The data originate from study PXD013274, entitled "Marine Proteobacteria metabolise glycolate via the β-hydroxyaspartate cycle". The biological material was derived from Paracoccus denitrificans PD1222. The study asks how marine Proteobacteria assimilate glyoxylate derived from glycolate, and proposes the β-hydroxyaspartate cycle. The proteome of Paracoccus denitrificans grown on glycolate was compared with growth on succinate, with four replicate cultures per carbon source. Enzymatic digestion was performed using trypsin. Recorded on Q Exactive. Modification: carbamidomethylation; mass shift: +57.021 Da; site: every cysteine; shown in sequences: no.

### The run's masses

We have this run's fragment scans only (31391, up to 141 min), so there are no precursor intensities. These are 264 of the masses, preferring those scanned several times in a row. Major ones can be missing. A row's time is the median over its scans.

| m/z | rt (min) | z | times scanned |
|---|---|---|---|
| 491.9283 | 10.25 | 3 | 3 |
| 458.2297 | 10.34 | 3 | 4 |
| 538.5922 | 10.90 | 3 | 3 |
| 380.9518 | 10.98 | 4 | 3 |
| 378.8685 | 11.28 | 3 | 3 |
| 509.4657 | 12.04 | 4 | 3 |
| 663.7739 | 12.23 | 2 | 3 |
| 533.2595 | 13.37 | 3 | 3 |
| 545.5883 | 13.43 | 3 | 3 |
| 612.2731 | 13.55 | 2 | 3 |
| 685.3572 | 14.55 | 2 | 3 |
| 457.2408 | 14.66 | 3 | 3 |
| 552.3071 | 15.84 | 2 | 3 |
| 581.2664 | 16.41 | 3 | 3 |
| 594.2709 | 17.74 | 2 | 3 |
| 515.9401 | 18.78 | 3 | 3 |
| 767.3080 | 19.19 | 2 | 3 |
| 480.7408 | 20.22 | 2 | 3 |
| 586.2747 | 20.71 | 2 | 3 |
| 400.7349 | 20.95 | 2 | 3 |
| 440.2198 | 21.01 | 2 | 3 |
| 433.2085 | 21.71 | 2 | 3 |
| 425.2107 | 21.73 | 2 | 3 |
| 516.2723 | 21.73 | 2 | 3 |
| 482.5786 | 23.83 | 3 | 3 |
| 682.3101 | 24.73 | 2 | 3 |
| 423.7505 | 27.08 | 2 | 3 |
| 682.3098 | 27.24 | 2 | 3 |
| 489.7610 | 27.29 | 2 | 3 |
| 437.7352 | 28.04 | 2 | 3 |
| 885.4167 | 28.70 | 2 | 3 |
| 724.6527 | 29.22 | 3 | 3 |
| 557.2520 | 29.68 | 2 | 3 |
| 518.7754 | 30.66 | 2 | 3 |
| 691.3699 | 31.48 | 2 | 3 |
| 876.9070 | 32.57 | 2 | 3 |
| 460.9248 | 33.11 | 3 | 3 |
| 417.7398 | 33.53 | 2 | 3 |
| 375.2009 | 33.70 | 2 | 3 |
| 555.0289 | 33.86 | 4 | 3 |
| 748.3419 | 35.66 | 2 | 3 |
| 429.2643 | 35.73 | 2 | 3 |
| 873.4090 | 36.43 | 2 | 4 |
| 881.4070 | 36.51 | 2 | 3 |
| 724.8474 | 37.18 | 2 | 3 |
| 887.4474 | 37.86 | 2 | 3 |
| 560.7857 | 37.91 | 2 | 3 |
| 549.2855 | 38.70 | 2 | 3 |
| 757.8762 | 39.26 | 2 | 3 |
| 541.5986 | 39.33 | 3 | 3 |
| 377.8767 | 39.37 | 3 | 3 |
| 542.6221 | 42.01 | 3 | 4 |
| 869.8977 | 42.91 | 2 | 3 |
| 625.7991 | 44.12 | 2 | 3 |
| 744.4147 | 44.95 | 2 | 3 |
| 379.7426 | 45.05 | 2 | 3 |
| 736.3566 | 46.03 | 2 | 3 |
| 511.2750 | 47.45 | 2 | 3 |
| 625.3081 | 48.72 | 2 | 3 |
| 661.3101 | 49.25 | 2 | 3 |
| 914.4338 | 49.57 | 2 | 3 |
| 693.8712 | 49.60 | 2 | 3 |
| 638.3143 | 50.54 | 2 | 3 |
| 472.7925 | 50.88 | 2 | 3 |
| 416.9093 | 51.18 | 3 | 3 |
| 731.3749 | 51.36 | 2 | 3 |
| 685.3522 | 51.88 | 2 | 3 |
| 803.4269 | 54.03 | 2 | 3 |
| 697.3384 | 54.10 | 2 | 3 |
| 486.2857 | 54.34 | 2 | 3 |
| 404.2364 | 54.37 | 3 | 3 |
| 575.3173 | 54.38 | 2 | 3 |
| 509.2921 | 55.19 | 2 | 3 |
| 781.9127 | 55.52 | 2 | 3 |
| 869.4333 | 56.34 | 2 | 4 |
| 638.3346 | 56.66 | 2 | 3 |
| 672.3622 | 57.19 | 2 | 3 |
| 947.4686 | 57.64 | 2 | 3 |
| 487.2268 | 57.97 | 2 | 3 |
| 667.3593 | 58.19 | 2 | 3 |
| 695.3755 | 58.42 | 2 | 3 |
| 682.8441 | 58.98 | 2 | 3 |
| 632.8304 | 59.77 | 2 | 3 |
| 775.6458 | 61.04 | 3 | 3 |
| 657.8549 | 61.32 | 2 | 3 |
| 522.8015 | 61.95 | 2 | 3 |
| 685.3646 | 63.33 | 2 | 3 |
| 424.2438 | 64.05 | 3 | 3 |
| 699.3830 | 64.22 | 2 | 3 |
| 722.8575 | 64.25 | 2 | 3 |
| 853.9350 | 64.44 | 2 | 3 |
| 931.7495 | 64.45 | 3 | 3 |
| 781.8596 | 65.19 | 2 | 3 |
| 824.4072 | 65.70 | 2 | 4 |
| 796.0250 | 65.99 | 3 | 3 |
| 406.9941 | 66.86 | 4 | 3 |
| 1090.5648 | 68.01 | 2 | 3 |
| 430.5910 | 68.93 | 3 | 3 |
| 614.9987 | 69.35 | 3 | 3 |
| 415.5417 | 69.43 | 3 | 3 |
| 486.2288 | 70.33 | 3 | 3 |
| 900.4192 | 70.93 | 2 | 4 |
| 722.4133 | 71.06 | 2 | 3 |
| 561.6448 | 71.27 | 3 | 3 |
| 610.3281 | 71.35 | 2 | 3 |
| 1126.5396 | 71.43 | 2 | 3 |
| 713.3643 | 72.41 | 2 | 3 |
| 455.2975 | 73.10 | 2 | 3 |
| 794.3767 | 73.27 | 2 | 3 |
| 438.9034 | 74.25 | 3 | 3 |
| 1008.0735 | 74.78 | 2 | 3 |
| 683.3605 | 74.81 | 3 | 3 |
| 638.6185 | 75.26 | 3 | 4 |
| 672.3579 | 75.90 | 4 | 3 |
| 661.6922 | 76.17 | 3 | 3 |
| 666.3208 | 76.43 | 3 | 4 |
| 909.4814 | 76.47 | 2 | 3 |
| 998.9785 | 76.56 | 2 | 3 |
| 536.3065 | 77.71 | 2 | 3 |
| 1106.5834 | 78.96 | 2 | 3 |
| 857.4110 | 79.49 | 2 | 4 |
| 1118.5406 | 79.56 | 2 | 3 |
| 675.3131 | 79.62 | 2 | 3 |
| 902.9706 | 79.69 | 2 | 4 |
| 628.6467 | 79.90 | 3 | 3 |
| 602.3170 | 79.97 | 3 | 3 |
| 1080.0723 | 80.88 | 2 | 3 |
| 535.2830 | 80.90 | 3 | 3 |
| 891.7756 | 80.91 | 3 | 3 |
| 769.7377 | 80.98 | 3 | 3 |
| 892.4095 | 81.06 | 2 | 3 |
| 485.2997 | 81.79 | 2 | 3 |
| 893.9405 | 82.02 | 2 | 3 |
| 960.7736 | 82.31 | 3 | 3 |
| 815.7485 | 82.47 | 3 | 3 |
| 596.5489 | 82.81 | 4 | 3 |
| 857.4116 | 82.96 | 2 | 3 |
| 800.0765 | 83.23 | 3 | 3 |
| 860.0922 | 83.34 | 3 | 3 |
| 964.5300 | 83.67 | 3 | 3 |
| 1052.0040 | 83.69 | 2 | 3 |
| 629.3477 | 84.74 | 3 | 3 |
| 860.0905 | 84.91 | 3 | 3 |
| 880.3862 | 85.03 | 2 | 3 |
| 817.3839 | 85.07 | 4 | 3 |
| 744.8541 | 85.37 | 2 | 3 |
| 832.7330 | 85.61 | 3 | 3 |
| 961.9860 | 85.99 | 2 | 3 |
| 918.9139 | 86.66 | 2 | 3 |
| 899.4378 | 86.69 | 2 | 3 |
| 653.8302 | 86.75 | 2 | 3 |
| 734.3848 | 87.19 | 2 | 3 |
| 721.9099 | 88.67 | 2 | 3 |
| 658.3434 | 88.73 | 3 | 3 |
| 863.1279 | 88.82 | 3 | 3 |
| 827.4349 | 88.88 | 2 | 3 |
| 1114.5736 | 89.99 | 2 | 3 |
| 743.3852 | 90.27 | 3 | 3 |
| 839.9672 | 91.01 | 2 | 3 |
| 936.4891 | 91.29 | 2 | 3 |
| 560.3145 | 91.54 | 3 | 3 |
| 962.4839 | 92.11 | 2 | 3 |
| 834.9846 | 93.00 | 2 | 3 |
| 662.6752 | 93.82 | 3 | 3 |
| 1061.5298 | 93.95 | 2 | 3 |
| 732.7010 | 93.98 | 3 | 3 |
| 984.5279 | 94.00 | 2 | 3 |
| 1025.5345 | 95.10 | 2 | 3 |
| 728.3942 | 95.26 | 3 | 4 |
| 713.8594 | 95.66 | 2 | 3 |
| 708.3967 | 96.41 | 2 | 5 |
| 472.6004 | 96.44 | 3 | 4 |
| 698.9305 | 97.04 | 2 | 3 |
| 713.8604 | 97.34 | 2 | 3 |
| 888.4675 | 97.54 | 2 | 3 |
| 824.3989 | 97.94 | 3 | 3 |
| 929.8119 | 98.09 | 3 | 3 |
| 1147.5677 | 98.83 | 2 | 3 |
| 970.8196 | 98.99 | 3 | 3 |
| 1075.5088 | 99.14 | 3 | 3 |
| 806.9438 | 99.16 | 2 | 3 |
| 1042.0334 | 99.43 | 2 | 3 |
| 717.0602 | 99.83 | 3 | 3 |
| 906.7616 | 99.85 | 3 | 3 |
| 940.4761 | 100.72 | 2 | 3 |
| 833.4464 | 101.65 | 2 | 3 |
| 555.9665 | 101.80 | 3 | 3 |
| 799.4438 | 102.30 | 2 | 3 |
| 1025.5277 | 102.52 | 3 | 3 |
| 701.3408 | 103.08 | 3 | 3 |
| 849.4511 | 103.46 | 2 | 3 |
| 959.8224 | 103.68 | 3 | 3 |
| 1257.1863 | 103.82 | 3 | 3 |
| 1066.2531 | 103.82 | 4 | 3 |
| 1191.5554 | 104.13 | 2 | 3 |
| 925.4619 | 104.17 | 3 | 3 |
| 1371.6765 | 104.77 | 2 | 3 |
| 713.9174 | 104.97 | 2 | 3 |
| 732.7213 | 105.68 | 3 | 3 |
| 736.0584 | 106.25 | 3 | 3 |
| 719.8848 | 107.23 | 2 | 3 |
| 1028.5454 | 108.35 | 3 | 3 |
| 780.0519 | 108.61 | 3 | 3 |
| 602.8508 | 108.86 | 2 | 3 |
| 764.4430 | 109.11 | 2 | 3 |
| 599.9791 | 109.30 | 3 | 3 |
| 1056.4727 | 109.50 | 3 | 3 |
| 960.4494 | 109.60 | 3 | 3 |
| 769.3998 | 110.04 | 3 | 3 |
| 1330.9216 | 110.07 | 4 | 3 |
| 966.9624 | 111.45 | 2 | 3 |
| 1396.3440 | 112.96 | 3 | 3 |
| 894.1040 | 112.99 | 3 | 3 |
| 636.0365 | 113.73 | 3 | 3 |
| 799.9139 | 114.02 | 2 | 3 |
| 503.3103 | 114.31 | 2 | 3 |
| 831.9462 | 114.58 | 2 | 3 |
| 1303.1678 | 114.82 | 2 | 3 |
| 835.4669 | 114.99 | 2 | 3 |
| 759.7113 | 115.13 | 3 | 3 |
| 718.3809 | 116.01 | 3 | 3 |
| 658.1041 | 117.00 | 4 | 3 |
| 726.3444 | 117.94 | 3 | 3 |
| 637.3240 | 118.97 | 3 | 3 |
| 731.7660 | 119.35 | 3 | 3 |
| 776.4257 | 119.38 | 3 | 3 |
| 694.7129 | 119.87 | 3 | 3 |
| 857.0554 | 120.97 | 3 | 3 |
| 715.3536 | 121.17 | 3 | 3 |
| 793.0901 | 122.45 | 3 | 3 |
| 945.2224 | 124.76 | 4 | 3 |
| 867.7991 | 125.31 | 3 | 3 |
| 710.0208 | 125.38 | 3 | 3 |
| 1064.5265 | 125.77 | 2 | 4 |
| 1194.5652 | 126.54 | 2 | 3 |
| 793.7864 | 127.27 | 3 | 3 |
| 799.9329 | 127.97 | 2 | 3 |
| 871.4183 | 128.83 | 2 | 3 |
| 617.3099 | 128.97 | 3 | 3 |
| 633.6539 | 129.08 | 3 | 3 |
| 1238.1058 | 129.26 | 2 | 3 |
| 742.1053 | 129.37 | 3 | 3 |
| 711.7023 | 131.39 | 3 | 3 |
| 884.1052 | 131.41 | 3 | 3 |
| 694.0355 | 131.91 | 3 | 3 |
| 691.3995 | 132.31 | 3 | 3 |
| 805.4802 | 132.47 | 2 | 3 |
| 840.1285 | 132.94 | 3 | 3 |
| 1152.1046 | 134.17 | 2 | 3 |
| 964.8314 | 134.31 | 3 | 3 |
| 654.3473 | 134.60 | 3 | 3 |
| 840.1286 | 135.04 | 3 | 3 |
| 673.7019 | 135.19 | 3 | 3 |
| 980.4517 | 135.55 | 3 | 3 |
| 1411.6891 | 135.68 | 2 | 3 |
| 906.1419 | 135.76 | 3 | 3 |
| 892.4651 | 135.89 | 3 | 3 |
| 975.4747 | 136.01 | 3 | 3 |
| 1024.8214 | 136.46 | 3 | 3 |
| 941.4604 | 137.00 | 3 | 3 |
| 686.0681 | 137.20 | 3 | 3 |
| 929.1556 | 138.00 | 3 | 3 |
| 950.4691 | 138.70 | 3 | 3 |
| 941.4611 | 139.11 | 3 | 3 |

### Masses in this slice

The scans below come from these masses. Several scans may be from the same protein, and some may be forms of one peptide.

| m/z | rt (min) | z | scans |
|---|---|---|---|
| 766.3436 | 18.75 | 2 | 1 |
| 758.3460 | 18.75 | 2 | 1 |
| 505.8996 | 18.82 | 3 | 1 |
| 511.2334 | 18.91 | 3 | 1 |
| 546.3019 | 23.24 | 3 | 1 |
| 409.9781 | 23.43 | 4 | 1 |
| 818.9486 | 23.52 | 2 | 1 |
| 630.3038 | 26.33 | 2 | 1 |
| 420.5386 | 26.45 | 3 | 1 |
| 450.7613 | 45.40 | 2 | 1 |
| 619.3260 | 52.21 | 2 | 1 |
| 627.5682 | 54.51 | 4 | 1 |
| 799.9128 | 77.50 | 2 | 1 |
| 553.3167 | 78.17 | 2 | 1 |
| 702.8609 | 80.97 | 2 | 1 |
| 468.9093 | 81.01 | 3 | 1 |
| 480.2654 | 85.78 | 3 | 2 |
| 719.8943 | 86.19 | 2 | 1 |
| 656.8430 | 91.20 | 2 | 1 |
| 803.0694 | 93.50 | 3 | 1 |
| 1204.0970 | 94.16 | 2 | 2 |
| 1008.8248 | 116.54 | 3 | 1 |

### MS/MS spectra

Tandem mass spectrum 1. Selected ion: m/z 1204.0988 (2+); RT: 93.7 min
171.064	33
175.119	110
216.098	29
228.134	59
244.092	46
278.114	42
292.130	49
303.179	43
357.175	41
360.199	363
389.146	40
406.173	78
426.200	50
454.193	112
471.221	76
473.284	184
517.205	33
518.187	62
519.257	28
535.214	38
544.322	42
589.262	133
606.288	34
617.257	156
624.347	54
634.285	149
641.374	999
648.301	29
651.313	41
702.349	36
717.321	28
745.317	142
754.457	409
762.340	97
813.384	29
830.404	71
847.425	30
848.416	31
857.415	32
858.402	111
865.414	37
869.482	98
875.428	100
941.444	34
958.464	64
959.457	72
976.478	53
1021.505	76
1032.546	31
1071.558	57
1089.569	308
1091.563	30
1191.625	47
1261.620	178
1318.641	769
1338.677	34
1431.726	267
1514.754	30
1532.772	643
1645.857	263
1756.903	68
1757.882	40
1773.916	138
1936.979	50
Candidate peptides:
  AGVENYQITLGGDGYDIPAIGQR 99%
Assigned peaks: 175.119 [y1] | 216.098 [int(EN-28)] | 228.134 [b3] | 244.092 [int(EN)] | 278.114 [int(NY)] | 292.130 [int(YQ)] | 303.179 [y2] | 357.175 [b4] | 360.199 [y3] | 406.173 [int(NYQ)] | 454.193 [b5-17] | 471.221 [b5] | 473.284 [y4] | 519.257 [int(NYQI)] | 535.214 [int(ENYQ)] | 544.322 [y5] | 606.288 [a6] | 617.257 [b6-17] | 624.347 [y6-17] | 634.285 [b6] | 641.374 [y6] | 651.313 [y13-17^2+] | 745.317 [b7-17] | 754.457 [y7] | 762.340 [b7] | 857.415 [b8-18] | 858.402 [b8-17] | 869.482 [y8] | 875.428 [b8] | 958.464 [b9-18] | 959.457 [b9-17] | 976.478 [b9] | 1032.546 [y9] | 1071.558 [b10-18] | 1089.569 [b10] | 1261.620 [y12] | 1318.641 [b13] | 1431.726 [y14] | 1514.754 [y15-18] | 1532.772 [y15] | 1645.857 [y16] | 1756.903 [y17-17] | 1773.916 [y17] | 1936.979 [y18]

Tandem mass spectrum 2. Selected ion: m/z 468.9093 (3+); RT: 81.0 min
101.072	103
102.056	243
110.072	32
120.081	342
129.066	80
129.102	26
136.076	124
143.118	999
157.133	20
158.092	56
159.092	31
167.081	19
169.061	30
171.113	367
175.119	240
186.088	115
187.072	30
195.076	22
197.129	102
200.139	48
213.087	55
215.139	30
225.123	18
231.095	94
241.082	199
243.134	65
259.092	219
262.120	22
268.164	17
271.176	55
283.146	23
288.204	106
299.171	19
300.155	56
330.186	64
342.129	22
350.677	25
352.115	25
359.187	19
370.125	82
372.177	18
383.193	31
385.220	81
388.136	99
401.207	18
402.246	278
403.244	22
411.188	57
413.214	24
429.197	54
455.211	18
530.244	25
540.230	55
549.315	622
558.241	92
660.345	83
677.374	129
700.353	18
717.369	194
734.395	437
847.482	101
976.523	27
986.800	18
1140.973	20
Candidate peptides:
  GLEEEIGQFNIR 99%
Assigned peaks: 101.072 [Q immonium] | 102.056 [E immonium] | 120.081 [F immonium] | 143.118 [a2] | 158.092 [y1-17] | 171.113 [b2] | 175.119 [y1] | 186.088 [int(GQ)] | 215.139 [int(LE-28)] | 225.123 [int(LE-18)] | 241.082 [int(EE-18)] | 243.134 [int(LE)] | 259.092 [int(EE)] | 262.120 [int(FN)] | 271.176 [y2-17] | 288.204 [y2] | 299.171 [int(IGQ)] | 300.155 [b3] | 359.187 [y6-17^2+] | 370.125 [int(EEE-18)] | 372.177 [int(LEE)] | 385.220 [y3-17] | 388.136 [int(EEE)] | 402.246 [y3] | 411.188 [b4-18] | 429.197 [b4] | 530.244 [a5] | 540.230 [b5-18] | 549.315 [y4] | 558.241 [b5] | 660.345 [y5-17] | 677.374 [y5] | 717.369 [y6-17] | 734.395 [y6] | 847.482 [y7] | 976.523 [y8]

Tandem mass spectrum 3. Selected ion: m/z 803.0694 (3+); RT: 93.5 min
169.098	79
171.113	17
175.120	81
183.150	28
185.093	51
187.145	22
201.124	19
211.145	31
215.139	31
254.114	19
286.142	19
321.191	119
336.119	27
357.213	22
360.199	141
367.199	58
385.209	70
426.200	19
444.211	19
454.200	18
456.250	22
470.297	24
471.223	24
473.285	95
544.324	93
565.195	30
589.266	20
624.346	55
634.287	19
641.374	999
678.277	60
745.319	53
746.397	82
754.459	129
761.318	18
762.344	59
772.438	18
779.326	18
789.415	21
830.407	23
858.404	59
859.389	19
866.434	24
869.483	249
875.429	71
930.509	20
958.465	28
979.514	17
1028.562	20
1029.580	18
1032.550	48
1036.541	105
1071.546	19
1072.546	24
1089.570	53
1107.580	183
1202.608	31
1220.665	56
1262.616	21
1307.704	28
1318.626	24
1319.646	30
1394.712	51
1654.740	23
Same neutral mass as scan 1, in a different charge state and at about the same time. Recurring here: scan 1's y1, y3, y4, y5, y6, y7, y8 and y9.
Candidate peptides:
  AGVENYQITLGGDGYDIPAIGQR 99%
Assigned peaks: 169.098 [int(PA)] | 171.113 [int(LG)] | 175.120 [y1] | 183.150 [int(IP-28)] | 187.145 [int(IT-28)] | 211.145 [int(IP)] | 215.139 [int(IT)] | 286.142 [int(GVE)] | 321.191 [y6^2+] | 336.119 [int(DGY)] | 360.199 [y3] | 454.200 [b5-17] | 471.223 [b5] | 473.285 [y4] | 544.324 [y5] | 624.346 [y6-17] | 634.287 [b6] | 641.374 [y6] | 745.319 [b7-17] | 754.459 [y7] | 762.344 [b7] | 858.404 [b8-17] | 869.483 [y8] | 875.429 [b8] | 958.465 [b9-18] | 1032.550 [y9] | 1071.546 [b10-18] | 1072.546 [b10-17] | 1089.570 [b10] | 1318.626 [b13]

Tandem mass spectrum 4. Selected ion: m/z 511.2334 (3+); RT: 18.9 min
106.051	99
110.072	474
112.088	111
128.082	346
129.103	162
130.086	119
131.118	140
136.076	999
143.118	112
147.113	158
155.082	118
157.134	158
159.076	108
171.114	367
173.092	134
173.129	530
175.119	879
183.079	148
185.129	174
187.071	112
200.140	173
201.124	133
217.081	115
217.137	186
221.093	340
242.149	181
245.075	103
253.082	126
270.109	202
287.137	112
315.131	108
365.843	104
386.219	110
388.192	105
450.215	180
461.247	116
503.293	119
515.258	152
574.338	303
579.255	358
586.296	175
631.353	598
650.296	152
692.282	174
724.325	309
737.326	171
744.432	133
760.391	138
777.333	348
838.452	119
Candidate peptides:
  APGQTPGDASAEQM[Oxidation]R 90%
Assigned peaks: 112.088 [R-17 immonium] | 175.119 [y1] | 386.219 [y3-64] | 450.215 [y3] | 515.258 [y4-64] | 579.255 [y4] | 586.296 [y5-64] | 650.296 [y5] | 724.325 [b8] | 737.326 [y6]

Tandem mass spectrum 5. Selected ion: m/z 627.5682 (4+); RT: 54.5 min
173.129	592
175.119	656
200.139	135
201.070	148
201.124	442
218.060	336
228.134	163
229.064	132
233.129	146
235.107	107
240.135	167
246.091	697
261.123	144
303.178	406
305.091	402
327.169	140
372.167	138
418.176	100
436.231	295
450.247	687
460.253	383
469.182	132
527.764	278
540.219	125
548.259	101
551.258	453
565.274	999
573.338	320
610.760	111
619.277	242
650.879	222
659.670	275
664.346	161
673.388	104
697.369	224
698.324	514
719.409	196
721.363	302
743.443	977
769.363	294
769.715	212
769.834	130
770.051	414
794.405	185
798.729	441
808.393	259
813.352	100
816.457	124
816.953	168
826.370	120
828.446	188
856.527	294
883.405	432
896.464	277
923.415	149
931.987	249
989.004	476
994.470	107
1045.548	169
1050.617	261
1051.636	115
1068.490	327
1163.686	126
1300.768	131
Candidate peptides:
  ISGCINACGHHHLGHIGILGLDR 99%
Assigned peaks: 173.129 [a2] | 175.119 [y1] | 200.139 [int(IN-28)] | 201.124 [b2] | 218.060 [int(GC)] | 228.134 [int(IN)] | 240.135 [b3-18] | 305.091 [int(SGC)] | 418.176 [b4] | 460.253 [y4] | 573.338 [y5] | 650.879 [y12^2+] | 659.670 [y18^3+] | 697.369 [y19^3+] | 698.324 [b7-18] | 719.409 [y13^2+] | 743.443 [y7] | 769.715 [y21^3+] | 770.051 [y21^3+ iso1] | 798.729 [y22^3+] | 816.457 [y15^2+] | 816.953 [y15^2+ iso1] | 826.370 [b15^2+] | 856.527 [y8] | 896.464 [y16^2+] | 931.987 [y17^2+] | 989.004 [y18^2+] | 1045.548 [y19^2+] | 1050.617 [y10] | 1163.686 [y11]

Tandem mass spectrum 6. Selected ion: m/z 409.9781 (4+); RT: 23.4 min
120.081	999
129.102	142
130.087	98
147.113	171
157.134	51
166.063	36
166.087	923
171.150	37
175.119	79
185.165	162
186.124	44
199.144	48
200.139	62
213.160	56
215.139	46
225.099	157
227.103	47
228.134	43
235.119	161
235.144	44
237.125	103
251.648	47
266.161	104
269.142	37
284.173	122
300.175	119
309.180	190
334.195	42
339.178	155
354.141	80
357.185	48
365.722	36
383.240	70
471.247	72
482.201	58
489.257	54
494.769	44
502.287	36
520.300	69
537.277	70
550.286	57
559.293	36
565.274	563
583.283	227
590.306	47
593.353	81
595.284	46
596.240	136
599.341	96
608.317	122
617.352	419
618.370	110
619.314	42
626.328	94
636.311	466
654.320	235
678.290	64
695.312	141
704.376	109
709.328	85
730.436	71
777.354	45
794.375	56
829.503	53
Candidate peptides:
  ISHEQNVVLPHVHK 99%
Assigned peaks: 129.102 [y1-18] | 130.087 [y1-17] | 147.113 [y1] | 266.161 [y2-18] | 284.173 [y2] | 309.180 [y5^2+] | 365.722 [y6^2+] | 383.240 [y3] | 502.287 [y4-18] | 520.300 [y4] | 595.284 [b5] | 617.352 [y5] | 619.314 [b11-17^2+] | 709.328 [b6] | 730.436 [y6] | 829.503 [y7]

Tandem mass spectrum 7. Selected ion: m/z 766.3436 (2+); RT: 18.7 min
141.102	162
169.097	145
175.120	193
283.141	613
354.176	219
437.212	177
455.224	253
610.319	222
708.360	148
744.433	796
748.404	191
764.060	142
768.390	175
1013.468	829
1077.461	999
Candidate peptides:
  APGQTPGDASAEQM[Oxidation]R 90%
Assigned peaks: 141.102 [a2] | 169.097 [b2] | 175.120 [y1] | 283.141 [int(PGQ)] | 354.176 [b4] | 437.212 [b5-18] | 455.224 [b5] | 1013.468 [y10-64] | 1077.461 [y10]

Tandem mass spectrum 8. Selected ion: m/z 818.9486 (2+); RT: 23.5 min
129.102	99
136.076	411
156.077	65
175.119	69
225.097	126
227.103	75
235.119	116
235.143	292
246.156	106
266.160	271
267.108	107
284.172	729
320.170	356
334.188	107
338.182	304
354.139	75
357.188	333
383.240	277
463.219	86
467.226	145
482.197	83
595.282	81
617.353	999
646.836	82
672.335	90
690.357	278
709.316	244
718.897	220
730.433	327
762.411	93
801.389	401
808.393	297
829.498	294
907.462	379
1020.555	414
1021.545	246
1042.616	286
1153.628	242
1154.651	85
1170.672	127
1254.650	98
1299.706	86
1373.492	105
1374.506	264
Same neutral mass as scan 6, in a different charge state and at about the same time. Shared peaks include scan 6's b5, b6, y2, y3, y5, y6 and y7.
Candidate peptides:
  ISHEQNVVLPHVHK 99%
Assigned peaks: 129.102 [y1-18] | 225.097 [int(SH)] | 235.119 [int(PH)] | 266.160 [y2-18] | 267.108 [int(HE)] | 284.172 [y2] | 320.170 [b3-18] | 334.188 [int(PHV)] | 338.182 [b3] | 354.139 [int(SHE)] | 383.240 [y3] | 467.226 [b4] | 482.197 [int(SHEQ)] | 595.282 [b5] | 617.353 [y5] | 709.316 [b6] | 718.897 [y12^2+] | 730.433 [y6] | 762.411 [y13^2+] | 808.393 [b7] | 829.498 [y7] | 907.462 [b8] | 1020.555 [b9] | 1042.616 [y9] | 1153.628 [y10-17] | 1170.672 [y10] | 1254.650 [b11] | 1299.706 [y11]

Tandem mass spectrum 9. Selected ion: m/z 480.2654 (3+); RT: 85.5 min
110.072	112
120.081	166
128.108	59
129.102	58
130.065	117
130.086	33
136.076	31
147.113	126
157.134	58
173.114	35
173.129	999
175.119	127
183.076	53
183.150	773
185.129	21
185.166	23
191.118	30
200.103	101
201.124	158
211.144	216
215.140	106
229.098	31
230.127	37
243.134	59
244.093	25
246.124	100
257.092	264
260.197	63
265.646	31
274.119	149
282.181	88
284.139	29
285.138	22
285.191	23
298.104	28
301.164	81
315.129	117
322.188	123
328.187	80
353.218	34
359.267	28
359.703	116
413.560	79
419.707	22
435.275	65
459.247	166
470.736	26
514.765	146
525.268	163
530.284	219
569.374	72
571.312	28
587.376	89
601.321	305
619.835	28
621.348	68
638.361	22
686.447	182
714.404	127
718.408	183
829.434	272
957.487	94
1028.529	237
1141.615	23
Candidate peptides:
  SIPIAQDIAAHFR 99%
Assigned peaks: 110.072 [H immonium] | 120.081 [F immonium] | 157.134 [int(IA-28)] | 173.129 [a2] | 175.119 [y1] | 183.150 [int(IP-28)] | 185.129 [int(IA)] | 200.103 [int(AQ)] | 201.124 [b2] | 211.144 [int(IP)] | 230.127 [y3^2+] | 244.093 [int(QD)] | 265.646 [y4^2+] | 282.181 [int(PIA)] | 301.164 [y5^2+] | 315.129 [int(AQD)] | 322.188 [y2] | 413.560 [y11^3+] | 459.247 [y3] | 470.736 [y8-17^2+] | 514.765 [y9^2+] | 525.268 [int(PIAQD)] | 530.284 [y4] | 571.312 [y10^2+] | 601.321 [y5] | 619.835 [y11^2+] | 714.404 [y6] | 829.434 [y7] | 957.487 [y8] | 1028.529 [y9] | 1141.615 [y10]

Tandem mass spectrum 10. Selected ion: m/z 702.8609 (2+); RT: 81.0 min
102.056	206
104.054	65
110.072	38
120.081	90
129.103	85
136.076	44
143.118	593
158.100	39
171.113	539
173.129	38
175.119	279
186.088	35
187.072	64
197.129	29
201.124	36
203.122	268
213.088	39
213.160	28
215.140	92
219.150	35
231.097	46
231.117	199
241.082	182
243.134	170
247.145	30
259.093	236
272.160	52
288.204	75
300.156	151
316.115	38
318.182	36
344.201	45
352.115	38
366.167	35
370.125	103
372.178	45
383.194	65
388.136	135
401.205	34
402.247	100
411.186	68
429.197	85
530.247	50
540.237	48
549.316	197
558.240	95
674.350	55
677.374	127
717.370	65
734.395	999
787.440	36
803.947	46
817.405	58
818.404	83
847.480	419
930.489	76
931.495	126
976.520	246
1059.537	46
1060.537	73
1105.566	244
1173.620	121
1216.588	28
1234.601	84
Same neutral mass as scan 2, at another charge and at about the same time. Recurring here: that scan's y1, y2, y3, y4, y5, y6, y7 and y8.
Candidate peptides:
  GLEEEIGQFNIR 99%
Assigned peaks: 102.056 [E immonium] | 120.081 [F immonium] | 143.118 [a2] | 171.113 [b2] | 175.119 [y1] | 186.088 [int(GQ)] | 215.140 [int(LE-28)] | 231.097 [int(EE-28)] | 241.082 [int(EE-18)] | 243.134 [int(LE)] | 259.093 [int(EE)] | 272.160 [a3] | 288.204 [y2] | 300.156 [b3] | 370.125 [int(EEE-18)] | 372.178 [int(LEE)] | 388.136 [int(EEE)] | 401.205 [a4] | 402.247 [y3] | 411.186 [b4-18] | 429.197 [b4] | 530.247 [a5] | 549.316 [y4] | 558.240 [b5] | 674.350 [y11^2+] | 677.374 [y5] | 717.370 [y6-17] | 734.395 [y6] | 847.480 [y7] | 976.520 [y8] | 1105.566 [y9] | 1216.588 [y10-18] | 1234.601 [y10]

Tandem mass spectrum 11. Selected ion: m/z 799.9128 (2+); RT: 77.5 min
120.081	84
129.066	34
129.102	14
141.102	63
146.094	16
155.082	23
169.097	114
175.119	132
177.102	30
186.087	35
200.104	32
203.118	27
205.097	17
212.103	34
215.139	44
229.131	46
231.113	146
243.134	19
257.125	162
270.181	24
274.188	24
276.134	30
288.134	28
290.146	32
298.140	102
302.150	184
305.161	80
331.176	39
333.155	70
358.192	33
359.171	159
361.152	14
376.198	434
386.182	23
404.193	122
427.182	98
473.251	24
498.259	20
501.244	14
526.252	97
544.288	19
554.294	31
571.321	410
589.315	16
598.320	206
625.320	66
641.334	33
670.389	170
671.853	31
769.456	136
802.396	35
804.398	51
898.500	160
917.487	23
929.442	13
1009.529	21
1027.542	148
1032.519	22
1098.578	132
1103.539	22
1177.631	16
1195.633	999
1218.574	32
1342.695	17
Candidate peptides:
  AGAGFPAEEVVPAIDR 99%
Assigned peaks: 120.081 [F immonium] | 129.066 [b2] | 141.102 [int(PA-28)] | 169.097 [int(PA)] | 175.119 [y1] | 177.102 [int(GF-28)] | 186.087 [int(GAG)] | 200.104 [b3] | 205.097 [int(GF)] | 229.131 [a4] | 257.125 [b4] | 276.134 [int(AGF)] | 290.146 [y2] | 298.140 [int(PAE)] | 302.150 [int(GFP)] | 333.155 [int(GAGF)] | 376.198 [a5] | 386.182 [b5-18] | 404.193 [b5] | 427.182 [int(PAEE)] | 473.251 [a6] | 501.244 [b6] | 526.252 [int(PAEEV)] | 554.294 [y5-17] | 571.321 [y5] | 589.315 [y11-18^2+] | 598.320 [y11^2+] | 625.320 [int(PAEEVV)] | 670.389 [y6] | 671.853 [y12^2+] | 769.456 [y7] | 898.500 [y8] | 929.442 [b10] | 1009.529 [y9-18] | 1027.542 [y9] | 1098.578 [y10] | 1177.631 [y11-18] | 1195.633 [y11] | 1342.695 [y12]

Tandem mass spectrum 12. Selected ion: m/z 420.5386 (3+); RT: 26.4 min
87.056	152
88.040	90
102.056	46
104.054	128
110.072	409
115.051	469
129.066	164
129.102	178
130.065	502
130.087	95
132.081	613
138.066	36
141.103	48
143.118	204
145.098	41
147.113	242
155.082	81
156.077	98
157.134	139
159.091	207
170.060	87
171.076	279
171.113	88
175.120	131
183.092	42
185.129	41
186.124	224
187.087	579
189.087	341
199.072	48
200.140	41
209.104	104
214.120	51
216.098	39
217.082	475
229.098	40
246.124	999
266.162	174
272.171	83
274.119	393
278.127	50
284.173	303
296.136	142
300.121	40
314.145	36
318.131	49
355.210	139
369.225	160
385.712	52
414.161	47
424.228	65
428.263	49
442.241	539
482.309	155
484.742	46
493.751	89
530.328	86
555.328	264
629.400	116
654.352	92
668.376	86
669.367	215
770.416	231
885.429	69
Candidate peptides:
  SWTDTNLSAHK 99%
Assigned peaks: 87.056 [N immonium] | 88.040 [D immonium] | 110.072 [H immonium] | 129.102 [y1-18] | 130.087 [y1-17] | 147.113 [y1] | 159.091 [W immonium] | 246.124 [a2] | 266.162 [y2-18] | 274.119 [b2] | 278.127 [int(SAH-18)] | 284.173 [y2] | 296.136 [int(SAH)] | 300.121 [int(TDT-18)] | 318.131 [int(TDT)] | 355.210 [y3] | 385.712 [y7^2+] | 424.228 [y4-18] | 442.241 [y4] | 484.742 [y9-18^2+] | 493.751 [y9^2+] | 555.328 [y5] | 669.367 [y6] | 770.416 [y7]

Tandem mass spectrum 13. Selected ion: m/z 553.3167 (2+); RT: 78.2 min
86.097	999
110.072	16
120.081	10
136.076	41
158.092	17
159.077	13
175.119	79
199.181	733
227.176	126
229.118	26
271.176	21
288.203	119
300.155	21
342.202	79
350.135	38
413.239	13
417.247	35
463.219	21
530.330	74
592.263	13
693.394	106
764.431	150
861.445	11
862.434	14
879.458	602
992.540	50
Candidate peptides:
  LIDAYLELR 99%
Assigned peaks: 86.097 [L/I immonium] | 136.076 [Y immonium] | 158.092 [y1-17] | 175.119 [y1] | 199.181 [a2] | 227.176 [b2] | 229.118 [int(ID)] | 271.176 [y2-17] | 288.203 [y2] | 300.155 [int(IDA)] | 342.202 [b3] | 350.135 [int(DAY)] | 413.239 [b4] | 417.247 [y3] | 463.219 [int(IDAY)] | 530.330 [y4] | 693.394 [y5] | 764.431 [y6] | 861.445 [y7-18] | 862.434 [y7-17] | 879.458 [y7] | 992.540 [y8]

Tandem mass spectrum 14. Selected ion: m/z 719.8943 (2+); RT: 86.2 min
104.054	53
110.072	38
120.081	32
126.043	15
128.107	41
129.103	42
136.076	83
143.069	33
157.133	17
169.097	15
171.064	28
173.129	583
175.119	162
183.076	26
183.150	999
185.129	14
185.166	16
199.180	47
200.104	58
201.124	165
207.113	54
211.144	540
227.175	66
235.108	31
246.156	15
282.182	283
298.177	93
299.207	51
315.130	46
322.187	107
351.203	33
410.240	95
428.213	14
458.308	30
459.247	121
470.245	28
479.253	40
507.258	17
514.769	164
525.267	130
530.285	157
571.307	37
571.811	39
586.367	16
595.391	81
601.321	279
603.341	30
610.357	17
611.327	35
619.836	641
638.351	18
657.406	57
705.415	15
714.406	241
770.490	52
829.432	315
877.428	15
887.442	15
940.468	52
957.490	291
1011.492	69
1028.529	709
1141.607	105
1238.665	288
Same neutral mass as scan 9, at another charge. The peaks in common include that scan's y6, y7, y8, y9, y9^2+, y10, y10^2+ and y11^2+.
Candidate peptides:
  SIPIAQDIAAHFR 99%
Assigned peaks: 110.072 [H immonium] | 120.081 [F immonium] | 157.133 [int(IA-28)] | 173.129 [a2] | 175.119 [y1] | 183.150 [int(IP-28)] | 185.129 [int(IA)] | 200.104 [int(AQ)] | 201.124 [b2] | 211.144 [int(IP)] | 282.182 [int(PIA)] | 298.177 [b3] | 315.130 [int(AQD)] | 322.187 [y2] | 410.240 [int(PIAQ)] | 428.213 [int(IAQD)] | 459.247 [y3] | 470.245 [y8-18^2+] | 479.253 [y8^2+] | 514.769 [y9^2+] | 525.267 [int(PIAQD)] | 530.285 [y4] | 571.307 [y10^2+] | 571.811 [y10^2+ iso1] | 601.321 [y5] | 610.357 [b6] | 611.327 [y11-17^2+] | 619.836 [y11^2+] | 638.351 [int(PIAQDI)] | 714.406 [y6] | 829.432 [y7] | 940.468 [y8-17] | 957.490 [y8] | 1028.529 [y9] | 1141.607 [y10] | 1238.665 [y11]

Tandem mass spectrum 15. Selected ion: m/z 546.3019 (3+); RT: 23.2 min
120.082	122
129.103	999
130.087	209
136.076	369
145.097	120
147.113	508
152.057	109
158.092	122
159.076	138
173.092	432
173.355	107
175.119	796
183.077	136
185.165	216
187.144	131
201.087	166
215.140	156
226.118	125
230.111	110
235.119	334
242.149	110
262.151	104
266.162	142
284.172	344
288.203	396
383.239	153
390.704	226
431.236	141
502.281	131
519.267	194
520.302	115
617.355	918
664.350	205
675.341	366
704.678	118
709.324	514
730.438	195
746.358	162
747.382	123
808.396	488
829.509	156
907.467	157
The same neutral mass as scan 6, at another charge and at about the same time. Recurring here: that scan's b6, y1, y2, y3, y4, y5, y6 and y7.
Candidate peptides:
  ISHEQNVVLPHVHK 99%
Assigned peaks: 129.103 [y1-18] | 130.087 [y1-17] | 147.113 [y1] | 266.162 [y2-18] | 284.172 [y2] | 383.239 [y3] | 520.302 [y4] | 617.355 [y5] | 709.324 [b6] | 730.438 [y6] | 808.396 [b7] | 829.509 [y7] | 907.467 [b8]

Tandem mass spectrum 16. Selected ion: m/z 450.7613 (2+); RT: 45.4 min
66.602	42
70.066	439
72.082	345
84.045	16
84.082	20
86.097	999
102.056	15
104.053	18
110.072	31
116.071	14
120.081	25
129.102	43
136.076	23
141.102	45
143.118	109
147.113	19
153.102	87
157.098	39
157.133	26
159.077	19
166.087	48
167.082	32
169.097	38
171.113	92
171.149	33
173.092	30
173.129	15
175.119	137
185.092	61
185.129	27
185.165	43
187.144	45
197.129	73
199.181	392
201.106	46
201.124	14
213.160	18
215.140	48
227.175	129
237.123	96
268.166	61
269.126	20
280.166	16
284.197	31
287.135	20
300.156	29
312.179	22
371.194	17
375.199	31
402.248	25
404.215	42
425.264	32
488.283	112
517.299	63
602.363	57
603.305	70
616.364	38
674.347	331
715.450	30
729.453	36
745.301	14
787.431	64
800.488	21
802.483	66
Candidate peptides:
  LLADLAER 99%
Assigned peaks: 84.045 [E-18 immonium] | 86.097 [L/I immonium] | 102.056 [E immonium] | 157.133 [int(LA-28)] | 175.119 [y1] | 185.129 [int(LA)] | 199.181 [a2] | 227.175 [b2] | 287.135 [y2-17] | 300.156 [int(LAD)] | 371.194 [int(ADLA)] | 375.199 [y3] | 488.283 [y4] | 603.305 [y5] | 674.347 [y6] | 787.431 [y7]

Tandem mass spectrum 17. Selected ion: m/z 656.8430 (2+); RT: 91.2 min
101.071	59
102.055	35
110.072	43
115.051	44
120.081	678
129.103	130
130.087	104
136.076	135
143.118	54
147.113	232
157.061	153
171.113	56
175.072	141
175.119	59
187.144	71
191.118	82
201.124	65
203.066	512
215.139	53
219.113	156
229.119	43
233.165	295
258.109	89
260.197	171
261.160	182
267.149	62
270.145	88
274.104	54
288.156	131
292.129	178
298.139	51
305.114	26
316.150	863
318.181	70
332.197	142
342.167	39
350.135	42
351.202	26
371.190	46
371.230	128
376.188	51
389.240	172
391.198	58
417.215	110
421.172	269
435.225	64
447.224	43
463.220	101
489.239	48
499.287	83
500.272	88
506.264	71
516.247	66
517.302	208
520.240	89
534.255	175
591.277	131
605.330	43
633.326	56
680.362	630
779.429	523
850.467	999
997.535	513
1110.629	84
Candidate peptides:
  SDLFAVYQELK 99%
Assigned peaks: 101.071 [Q immonium] | 102.055 [E immonium] | 120.081 [F immonium] | 129.103 [y1-18] | 130.087 [y1-17] | 136.076 [Y immonium] | 143.118 [int(AV-28)] | 147.113 [y1] | 171.113 [int(AV)] | 175.072 [a2] | 191.118 [int(FA-28)] | 201.124 [int(DL-28)] | 203.066 [b2] | 219.113 [int(FA)] | 229.119 [int(DL)] | 233.165 [int(LF-28)] | 258.109 [int(QE)] | 260.197 [y2] | 261.160 [int(LF)] | 288.156 [a3] | 292.129 [int(YQ)] | 298.139 [b3-18] | 316.150 [b3] | 318.181 [int(FAV)] | 332.197 [int(LFA)] | 371.190 [int(QEL)] | 371.230 [y3-18] | 376.188 [int(DLF)] | 389.240 [y3] | 391.198 [int(VYQ)] | 421.172 [int(YQE)] | 435.225 [a4] | 447.224 [int(DLFA)] | 463.220 [b4] | 499.287 [y4-18] | 500.272 [y4-17] | 506.264 [a5] | 516.247 [b5-18] | 517.302 [y4] | 520.240 [int(VYQE)] | 534.255 [b5] | 605.330 [a6] | 633.326 [b6] | 680.362 [y5] | 779.429 [y6] | 850.467 [y7] | 997.535 [y8] | 1110.629 [y9]

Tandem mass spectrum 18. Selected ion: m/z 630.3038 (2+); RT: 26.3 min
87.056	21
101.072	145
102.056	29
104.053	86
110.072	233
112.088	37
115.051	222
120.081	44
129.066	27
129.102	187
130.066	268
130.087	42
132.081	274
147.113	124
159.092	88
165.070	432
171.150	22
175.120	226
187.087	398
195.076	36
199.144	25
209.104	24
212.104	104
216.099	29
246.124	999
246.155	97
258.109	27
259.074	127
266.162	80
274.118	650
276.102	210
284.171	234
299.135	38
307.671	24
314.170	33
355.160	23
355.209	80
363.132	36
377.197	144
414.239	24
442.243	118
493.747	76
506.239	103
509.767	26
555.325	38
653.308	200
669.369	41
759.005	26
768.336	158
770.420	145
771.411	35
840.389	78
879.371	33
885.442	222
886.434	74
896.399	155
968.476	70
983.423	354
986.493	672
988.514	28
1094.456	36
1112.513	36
Same neutral mass as scan 12, in a different charge state and at about the same time. The peaks in common include scan 12's y1, y2, y3, y4, y5, y6, y7 and y9^2+.
Candidate peptides:
  SWTDTNLSAHK 99%
Assigned peaks: 87.056 [N immonium] | 110.072 [H immonium] | 129.102 [y1-18] | 130.087 [y1-17] | 147.113 [y1] | 159.092 [W immonium] | 209.104 [int(AH)] | 216.099 [int(TN)] | 246.124 [a2] | 266.162 [y2-18] | 274.118 [b2] | 284.171 [y2] | 355.209 [y3] | 377.197 [y7-17^2+] | 442.243 [y4] | 493.747 [y9^2+] | 555.325 [y5] | 669.369 [y6] | 770.420 [y7] | 885.442 [y8] | 968.476 [y9-18] | 986.493 [y9]
Looks chimeric with: M[Oxidation]QSQDFEMAR, 2+, precursor 629.76. Ions: 175.120 [y1] | 246.155 [y2] | 276.102 [b2] | 363.132 [b3] | 506.239 [y4] | 653.308 [y5] | 768.336 [y6] | 896.399 [y7] | 983.423 [y8]

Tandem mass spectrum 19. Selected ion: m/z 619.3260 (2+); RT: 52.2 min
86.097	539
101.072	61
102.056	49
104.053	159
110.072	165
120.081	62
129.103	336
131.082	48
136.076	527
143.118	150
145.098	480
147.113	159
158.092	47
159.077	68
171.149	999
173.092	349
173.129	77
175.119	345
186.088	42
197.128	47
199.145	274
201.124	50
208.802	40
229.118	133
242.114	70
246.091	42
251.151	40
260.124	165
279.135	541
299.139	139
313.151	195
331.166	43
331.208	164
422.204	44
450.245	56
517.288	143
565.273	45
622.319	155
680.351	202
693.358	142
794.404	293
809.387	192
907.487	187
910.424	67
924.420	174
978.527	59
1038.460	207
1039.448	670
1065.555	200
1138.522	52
Candidate peptides:
  TASALTASIGSMK 99%
Assigned peaks: 86.097 [L/I immonium] | 104.053 [M immonium] | 129.103 [y1-18] | 145.098 [a2] | 147.113 [y1] | 173.092 [b2] | 242.114 [b3-18] | 260.124 [b3] | 313.151 [b4-18] | 331.166 [b4] | 422.204 [y4] | 517.288 [y5-18] | 622.319 [y6] | 693.358 [y7] | 794.404 [y8] | 907.487 [y9] | 978.527 [y10] | 1065.555 [y11]

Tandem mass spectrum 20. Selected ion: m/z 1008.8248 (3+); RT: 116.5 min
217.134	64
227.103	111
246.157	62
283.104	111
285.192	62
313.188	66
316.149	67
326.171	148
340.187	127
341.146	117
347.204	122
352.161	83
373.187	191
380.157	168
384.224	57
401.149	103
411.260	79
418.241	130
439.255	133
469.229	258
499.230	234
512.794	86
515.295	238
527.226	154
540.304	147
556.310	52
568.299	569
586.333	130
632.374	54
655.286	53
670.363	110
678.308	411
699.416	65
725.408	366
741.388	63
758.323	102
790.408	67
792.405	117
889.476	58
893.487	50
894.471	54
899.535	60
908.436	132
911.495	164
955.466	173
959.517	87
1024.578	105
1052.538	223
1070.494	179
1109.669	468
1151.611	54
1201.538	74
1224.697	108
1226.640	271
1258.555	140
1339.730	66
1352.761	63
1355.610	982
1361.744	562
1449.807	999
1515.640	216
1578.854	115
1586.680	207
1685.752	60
Candidate peptides:
  AAGLATANAGLISDIVACPGMDYCTLATAR 99%
Assigned peaks: 246.157 [y2] | 285.192 [a4] | 313.188 [b4] | 316.149 [int(ISD)] | 347.204 [y3] | 384.224 [b5] | 401.149 [int(PGMD)] | 418.241 [y4] | 469.229 [y8-18^2+] | 556.310 [b7] | 632.374 [y6] | 678.308 [y12^2+] | 741.388 [b9] | 758.323 [y13^2+] | 792.405 [y7] | 893.487 [b11-18] | 894.471 [b11-17] | 911.495 [b11] | 955.466 [y8] | 1024.578 [b12] | 1070.494 [y9] | 1201.538 [y10] | 1226.640 [b14] | 1258.555 [y11] | 1339.730 [b15] | 1355.610 [y12] | 1515.640 [y13] | 1586.680 [y14] | 1685.752 [y15]

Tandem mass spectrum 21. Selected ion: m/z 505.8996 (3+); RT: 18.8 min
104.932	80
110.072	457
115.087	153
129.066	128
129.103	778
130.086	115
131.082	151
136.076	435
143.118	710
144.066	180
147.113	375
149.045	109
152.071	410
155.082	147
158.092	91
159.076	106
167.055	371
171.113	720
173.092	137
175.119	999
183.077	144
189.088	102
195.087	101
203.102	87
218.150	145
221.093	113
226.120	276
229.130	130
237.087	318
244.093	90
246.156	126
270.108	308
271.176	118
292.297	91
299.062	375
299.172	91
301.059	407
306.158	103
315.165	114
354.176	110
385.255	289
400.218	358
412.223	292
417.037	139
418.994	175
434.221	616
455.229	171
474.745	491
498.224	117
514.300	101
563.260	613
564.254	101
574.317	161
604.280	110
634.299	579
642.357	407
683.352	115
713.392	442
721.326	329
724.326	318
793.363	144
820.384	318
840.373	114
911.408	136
Relative to scan 7, this peptide measures about 16.00 Da lighter. The peaks in common include that scan's b4, b5 and y1.
Candidate peptides:
  APGQTPGDASAEQMR 99%
Assigned peaks: 158.092 [y1-17] | 175.119 [y1] | 226.120 [b3] | 244.093 [int(GDA)] | 270.108 [int(PGD)] | 306.158 [y2] | 354.176 [b4] | 434.221 [y3] | 455.229 [b5] | 563.260 [y4] | 634.299 [y5] | 721.326 [y6] | 724.326 [b8]
Looks chimeric with: VAQAGAEPLR, 2+, precursor 506.28. Ions: 171.113 [b2] | 299.172 [b3] | 385.255 [y3] | 514.300 [y4] | 642.357 [y6] | 713.392 [y7]

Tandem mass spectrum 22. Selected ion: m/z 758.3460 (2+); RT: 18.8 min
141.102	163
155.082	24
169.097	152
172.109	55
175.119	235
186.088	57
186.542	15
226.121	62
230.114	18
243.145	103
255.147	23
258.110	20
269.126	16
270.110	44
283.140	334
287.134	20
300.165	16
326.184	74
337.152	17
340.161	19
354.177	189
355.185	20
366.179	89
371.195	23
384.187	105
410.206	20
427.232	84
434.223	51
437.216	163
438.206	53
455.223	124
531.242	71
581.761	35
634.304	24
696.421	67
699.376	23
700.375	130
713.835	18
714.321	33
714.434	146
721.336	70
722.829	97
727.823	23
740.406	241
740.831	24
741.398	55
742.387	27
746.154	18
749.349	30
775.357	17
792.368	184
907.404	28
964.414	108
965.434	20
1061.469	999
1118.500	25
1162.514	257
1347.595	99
The same neutral mass as scan 21, in a different charge state and at about the same time. Shared peaks include scan 21's b3, b4, b5, y1, y3, y5 and y6.
Candidate peptides:
  APGQTPGDASAEQMR 99%
Assigned peaks: 141.102 [a2] | 155.082 [int(PG)] | 169.097 [b2] | 175.119 [y1] | 186.088 [int(GQ)] | 226.121 [b3] | 230.114 [int(QT)] | 258.110 [int(EQ)] | 269.126 [int(GQT-18)] | 270.110 [int(PGD)] | 283.140 [int(PGQ)] | 287.134 [int(GQT)] | 326.184 [a4] | 337.152 [b4-17] | 354.177 [b4] | 384.187 [int(PGQT)] | 427.232 [a5] | 434.223 [y3] | 437.216 [b5-18] | 438.206 [b5-17] | 455.223 [b5] | 531.242 [y10^2+] | 581.761 [y11^2+] | 634.304 [y5] | 713.835 [y14-18^2+] | 714.321 [y14-17^2+] | 721.336 [y6] | 722.829 [y14^2+] | 749.349 [precursor-18^2+] | 792.368 [y7] | 907.404 [y8] | 964.414 [y9] | 1061.469 [y10] | 1162.514 [y11] | 1347.595 [y13]

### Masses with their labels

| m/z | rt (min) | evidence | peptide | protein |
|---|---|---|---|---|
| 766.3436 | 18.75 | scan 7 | APGQTPGDASAEQM[Oxidation]R | Nitrite/sulfite reductase, hemoprotein beta-component, ferrodoxin domain protein (A1AZS3) |
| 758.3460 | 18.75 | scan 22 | APGQTPGDASAEQMR | Nitrite/sulfite reductase, hemoprotein beta-component, ferrodoxin domain protein (A1AZS3) |
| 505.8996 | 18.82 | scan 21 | APGQTPGDASAEQMR | Nitrite/sulfite reductase, hemoprotein beta-component, ferrodoxin domain protein (A1AZS3) |
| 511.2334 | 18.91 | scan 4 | APGQTPGDASAEQM[Oxidation]R | Nitrite/sulfite reductase, hemoprotein beta-component, ferrodoxin domain protein (A1AZS3) |
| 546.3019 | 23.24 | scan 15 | ISHEQNVVLPHVHK | Nitrite/sulfite reductase, hemoprotein beta-component, ferrodoxin domain protein (A1AZS3) |
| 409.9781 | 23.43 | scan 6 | ISHEQNVVLPHVHK | Nitrite/sulfite reductase, hemoprotein beta-component, ferrodoxin domain protein (A1AZS3) |
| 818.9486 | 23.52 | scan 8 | ISHEQNVVLPHVHK | Nitrite/sulfite reductase, hemoprotein beta-component, ferrodoxin domain protein (A1AZS3) |
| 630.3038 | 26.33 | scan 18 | SWTDTNLSAHK | Nitrite/sulfite reductase, hemoprotein beta-component, ferrodoxin domain protein (A1AZS3) |
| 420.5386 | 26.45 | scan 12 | SWTDTNLSAHK | Nitrite/sulfite reductase, hemoprotein beta-component, ferrodoxin domain protein (A1AZS3) |
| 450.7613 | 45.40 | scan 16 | LLADLAER | Nitrite/sulfite reductase, hemoprotein beta-component, ferrodoxin domain protein (A1AZS3) |
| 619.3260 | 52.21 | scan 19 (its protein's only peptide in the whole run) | TASALTASIGSMK | ABC transporter permease (A1B4G4) (rests on one peptide) |
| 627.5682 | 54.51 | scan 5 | ISGCINACGHHHLGHIGILGLDR | Nitrite/sulfite reductase, hemoprotein beta-component, ferrodoxin domain protein (A1AZS3) |
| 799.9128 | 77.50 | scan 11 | AGAGFPAEEVVPAIDR | Nitrite/sulfite reductase, hemoprotein beta-component, ferrodoxin domain protein (A1AZS3) |
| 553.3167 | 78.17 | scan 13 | LIDAYLELR | Nitrite/sulfite reductase, hemoprotein beta-component, ferrodoxin domain protein (A1AZS3) |
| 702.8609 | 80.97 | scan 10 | GLEEEIGQFNIR | Nitrite/sulfite reductase, hemoprotein beta-component, ferrodoxin domain protein (A1AZS3) |
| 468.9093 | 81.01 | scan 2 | GLEEEIGQFNIR | Nitrite/sulfite reductase, hemoprotein beta-component, ferrodoxin domain protein (A1AZS3) |
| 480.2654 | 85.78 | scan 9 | SIPIAQDIAAHFR | Nitrite/sulfite reductase, hemoprotein beta-component, ferrodoxin domain protein (A1AZS3) |
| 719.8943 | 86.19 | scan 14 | SIPIAQDIAAHFR | Nitrite/sulfite reductase, hemoprotein beta-component, ferrodoxin domain protein (A1AZS3) |
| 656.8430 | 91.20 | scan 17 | SDLFAVYQELK | Nitrite/sulfite reductase, hemoprotein beta-component, ferrodoxin domain protein (A1AZS3) |
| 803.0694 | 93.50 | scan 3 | AGVENYQITLGGDGYDIPAIGQR | Nitrite/sulfite reductase, hemoprotein beta-component, ferrodoxin domain protein (A1AZS3) |
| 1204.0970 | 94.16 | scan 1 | AGVENYQITLGGDGYDIPAIGQR | Nitrite/sulfite reductase, hemoprotein beta-component, ferrodoxin domain protein (A1AZS3) |
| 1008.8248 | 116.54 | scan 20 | AAGLATANAGLISDIVACPGMDYCTLATAR | Nitrite/sulfite reductase, hemoprotein beta-component, ferrodoxin domain protein (A1AZS3) |

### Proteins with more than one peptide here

- Scans 1, 2, 3, 4, 5, 6, 7, 8, 9, 10, 11, 12, 13, 14, 15, 16, 17, 18, 20, 21 and 22: 12 peptides of Nitrite/sulfite reductase, hemoprotein beta-component, ferrodoxin domain protein (Pden_0655, A1AZS3). These scans cover residues 318-328, 341-363, 371-438 and 441-523 of its 551 residues.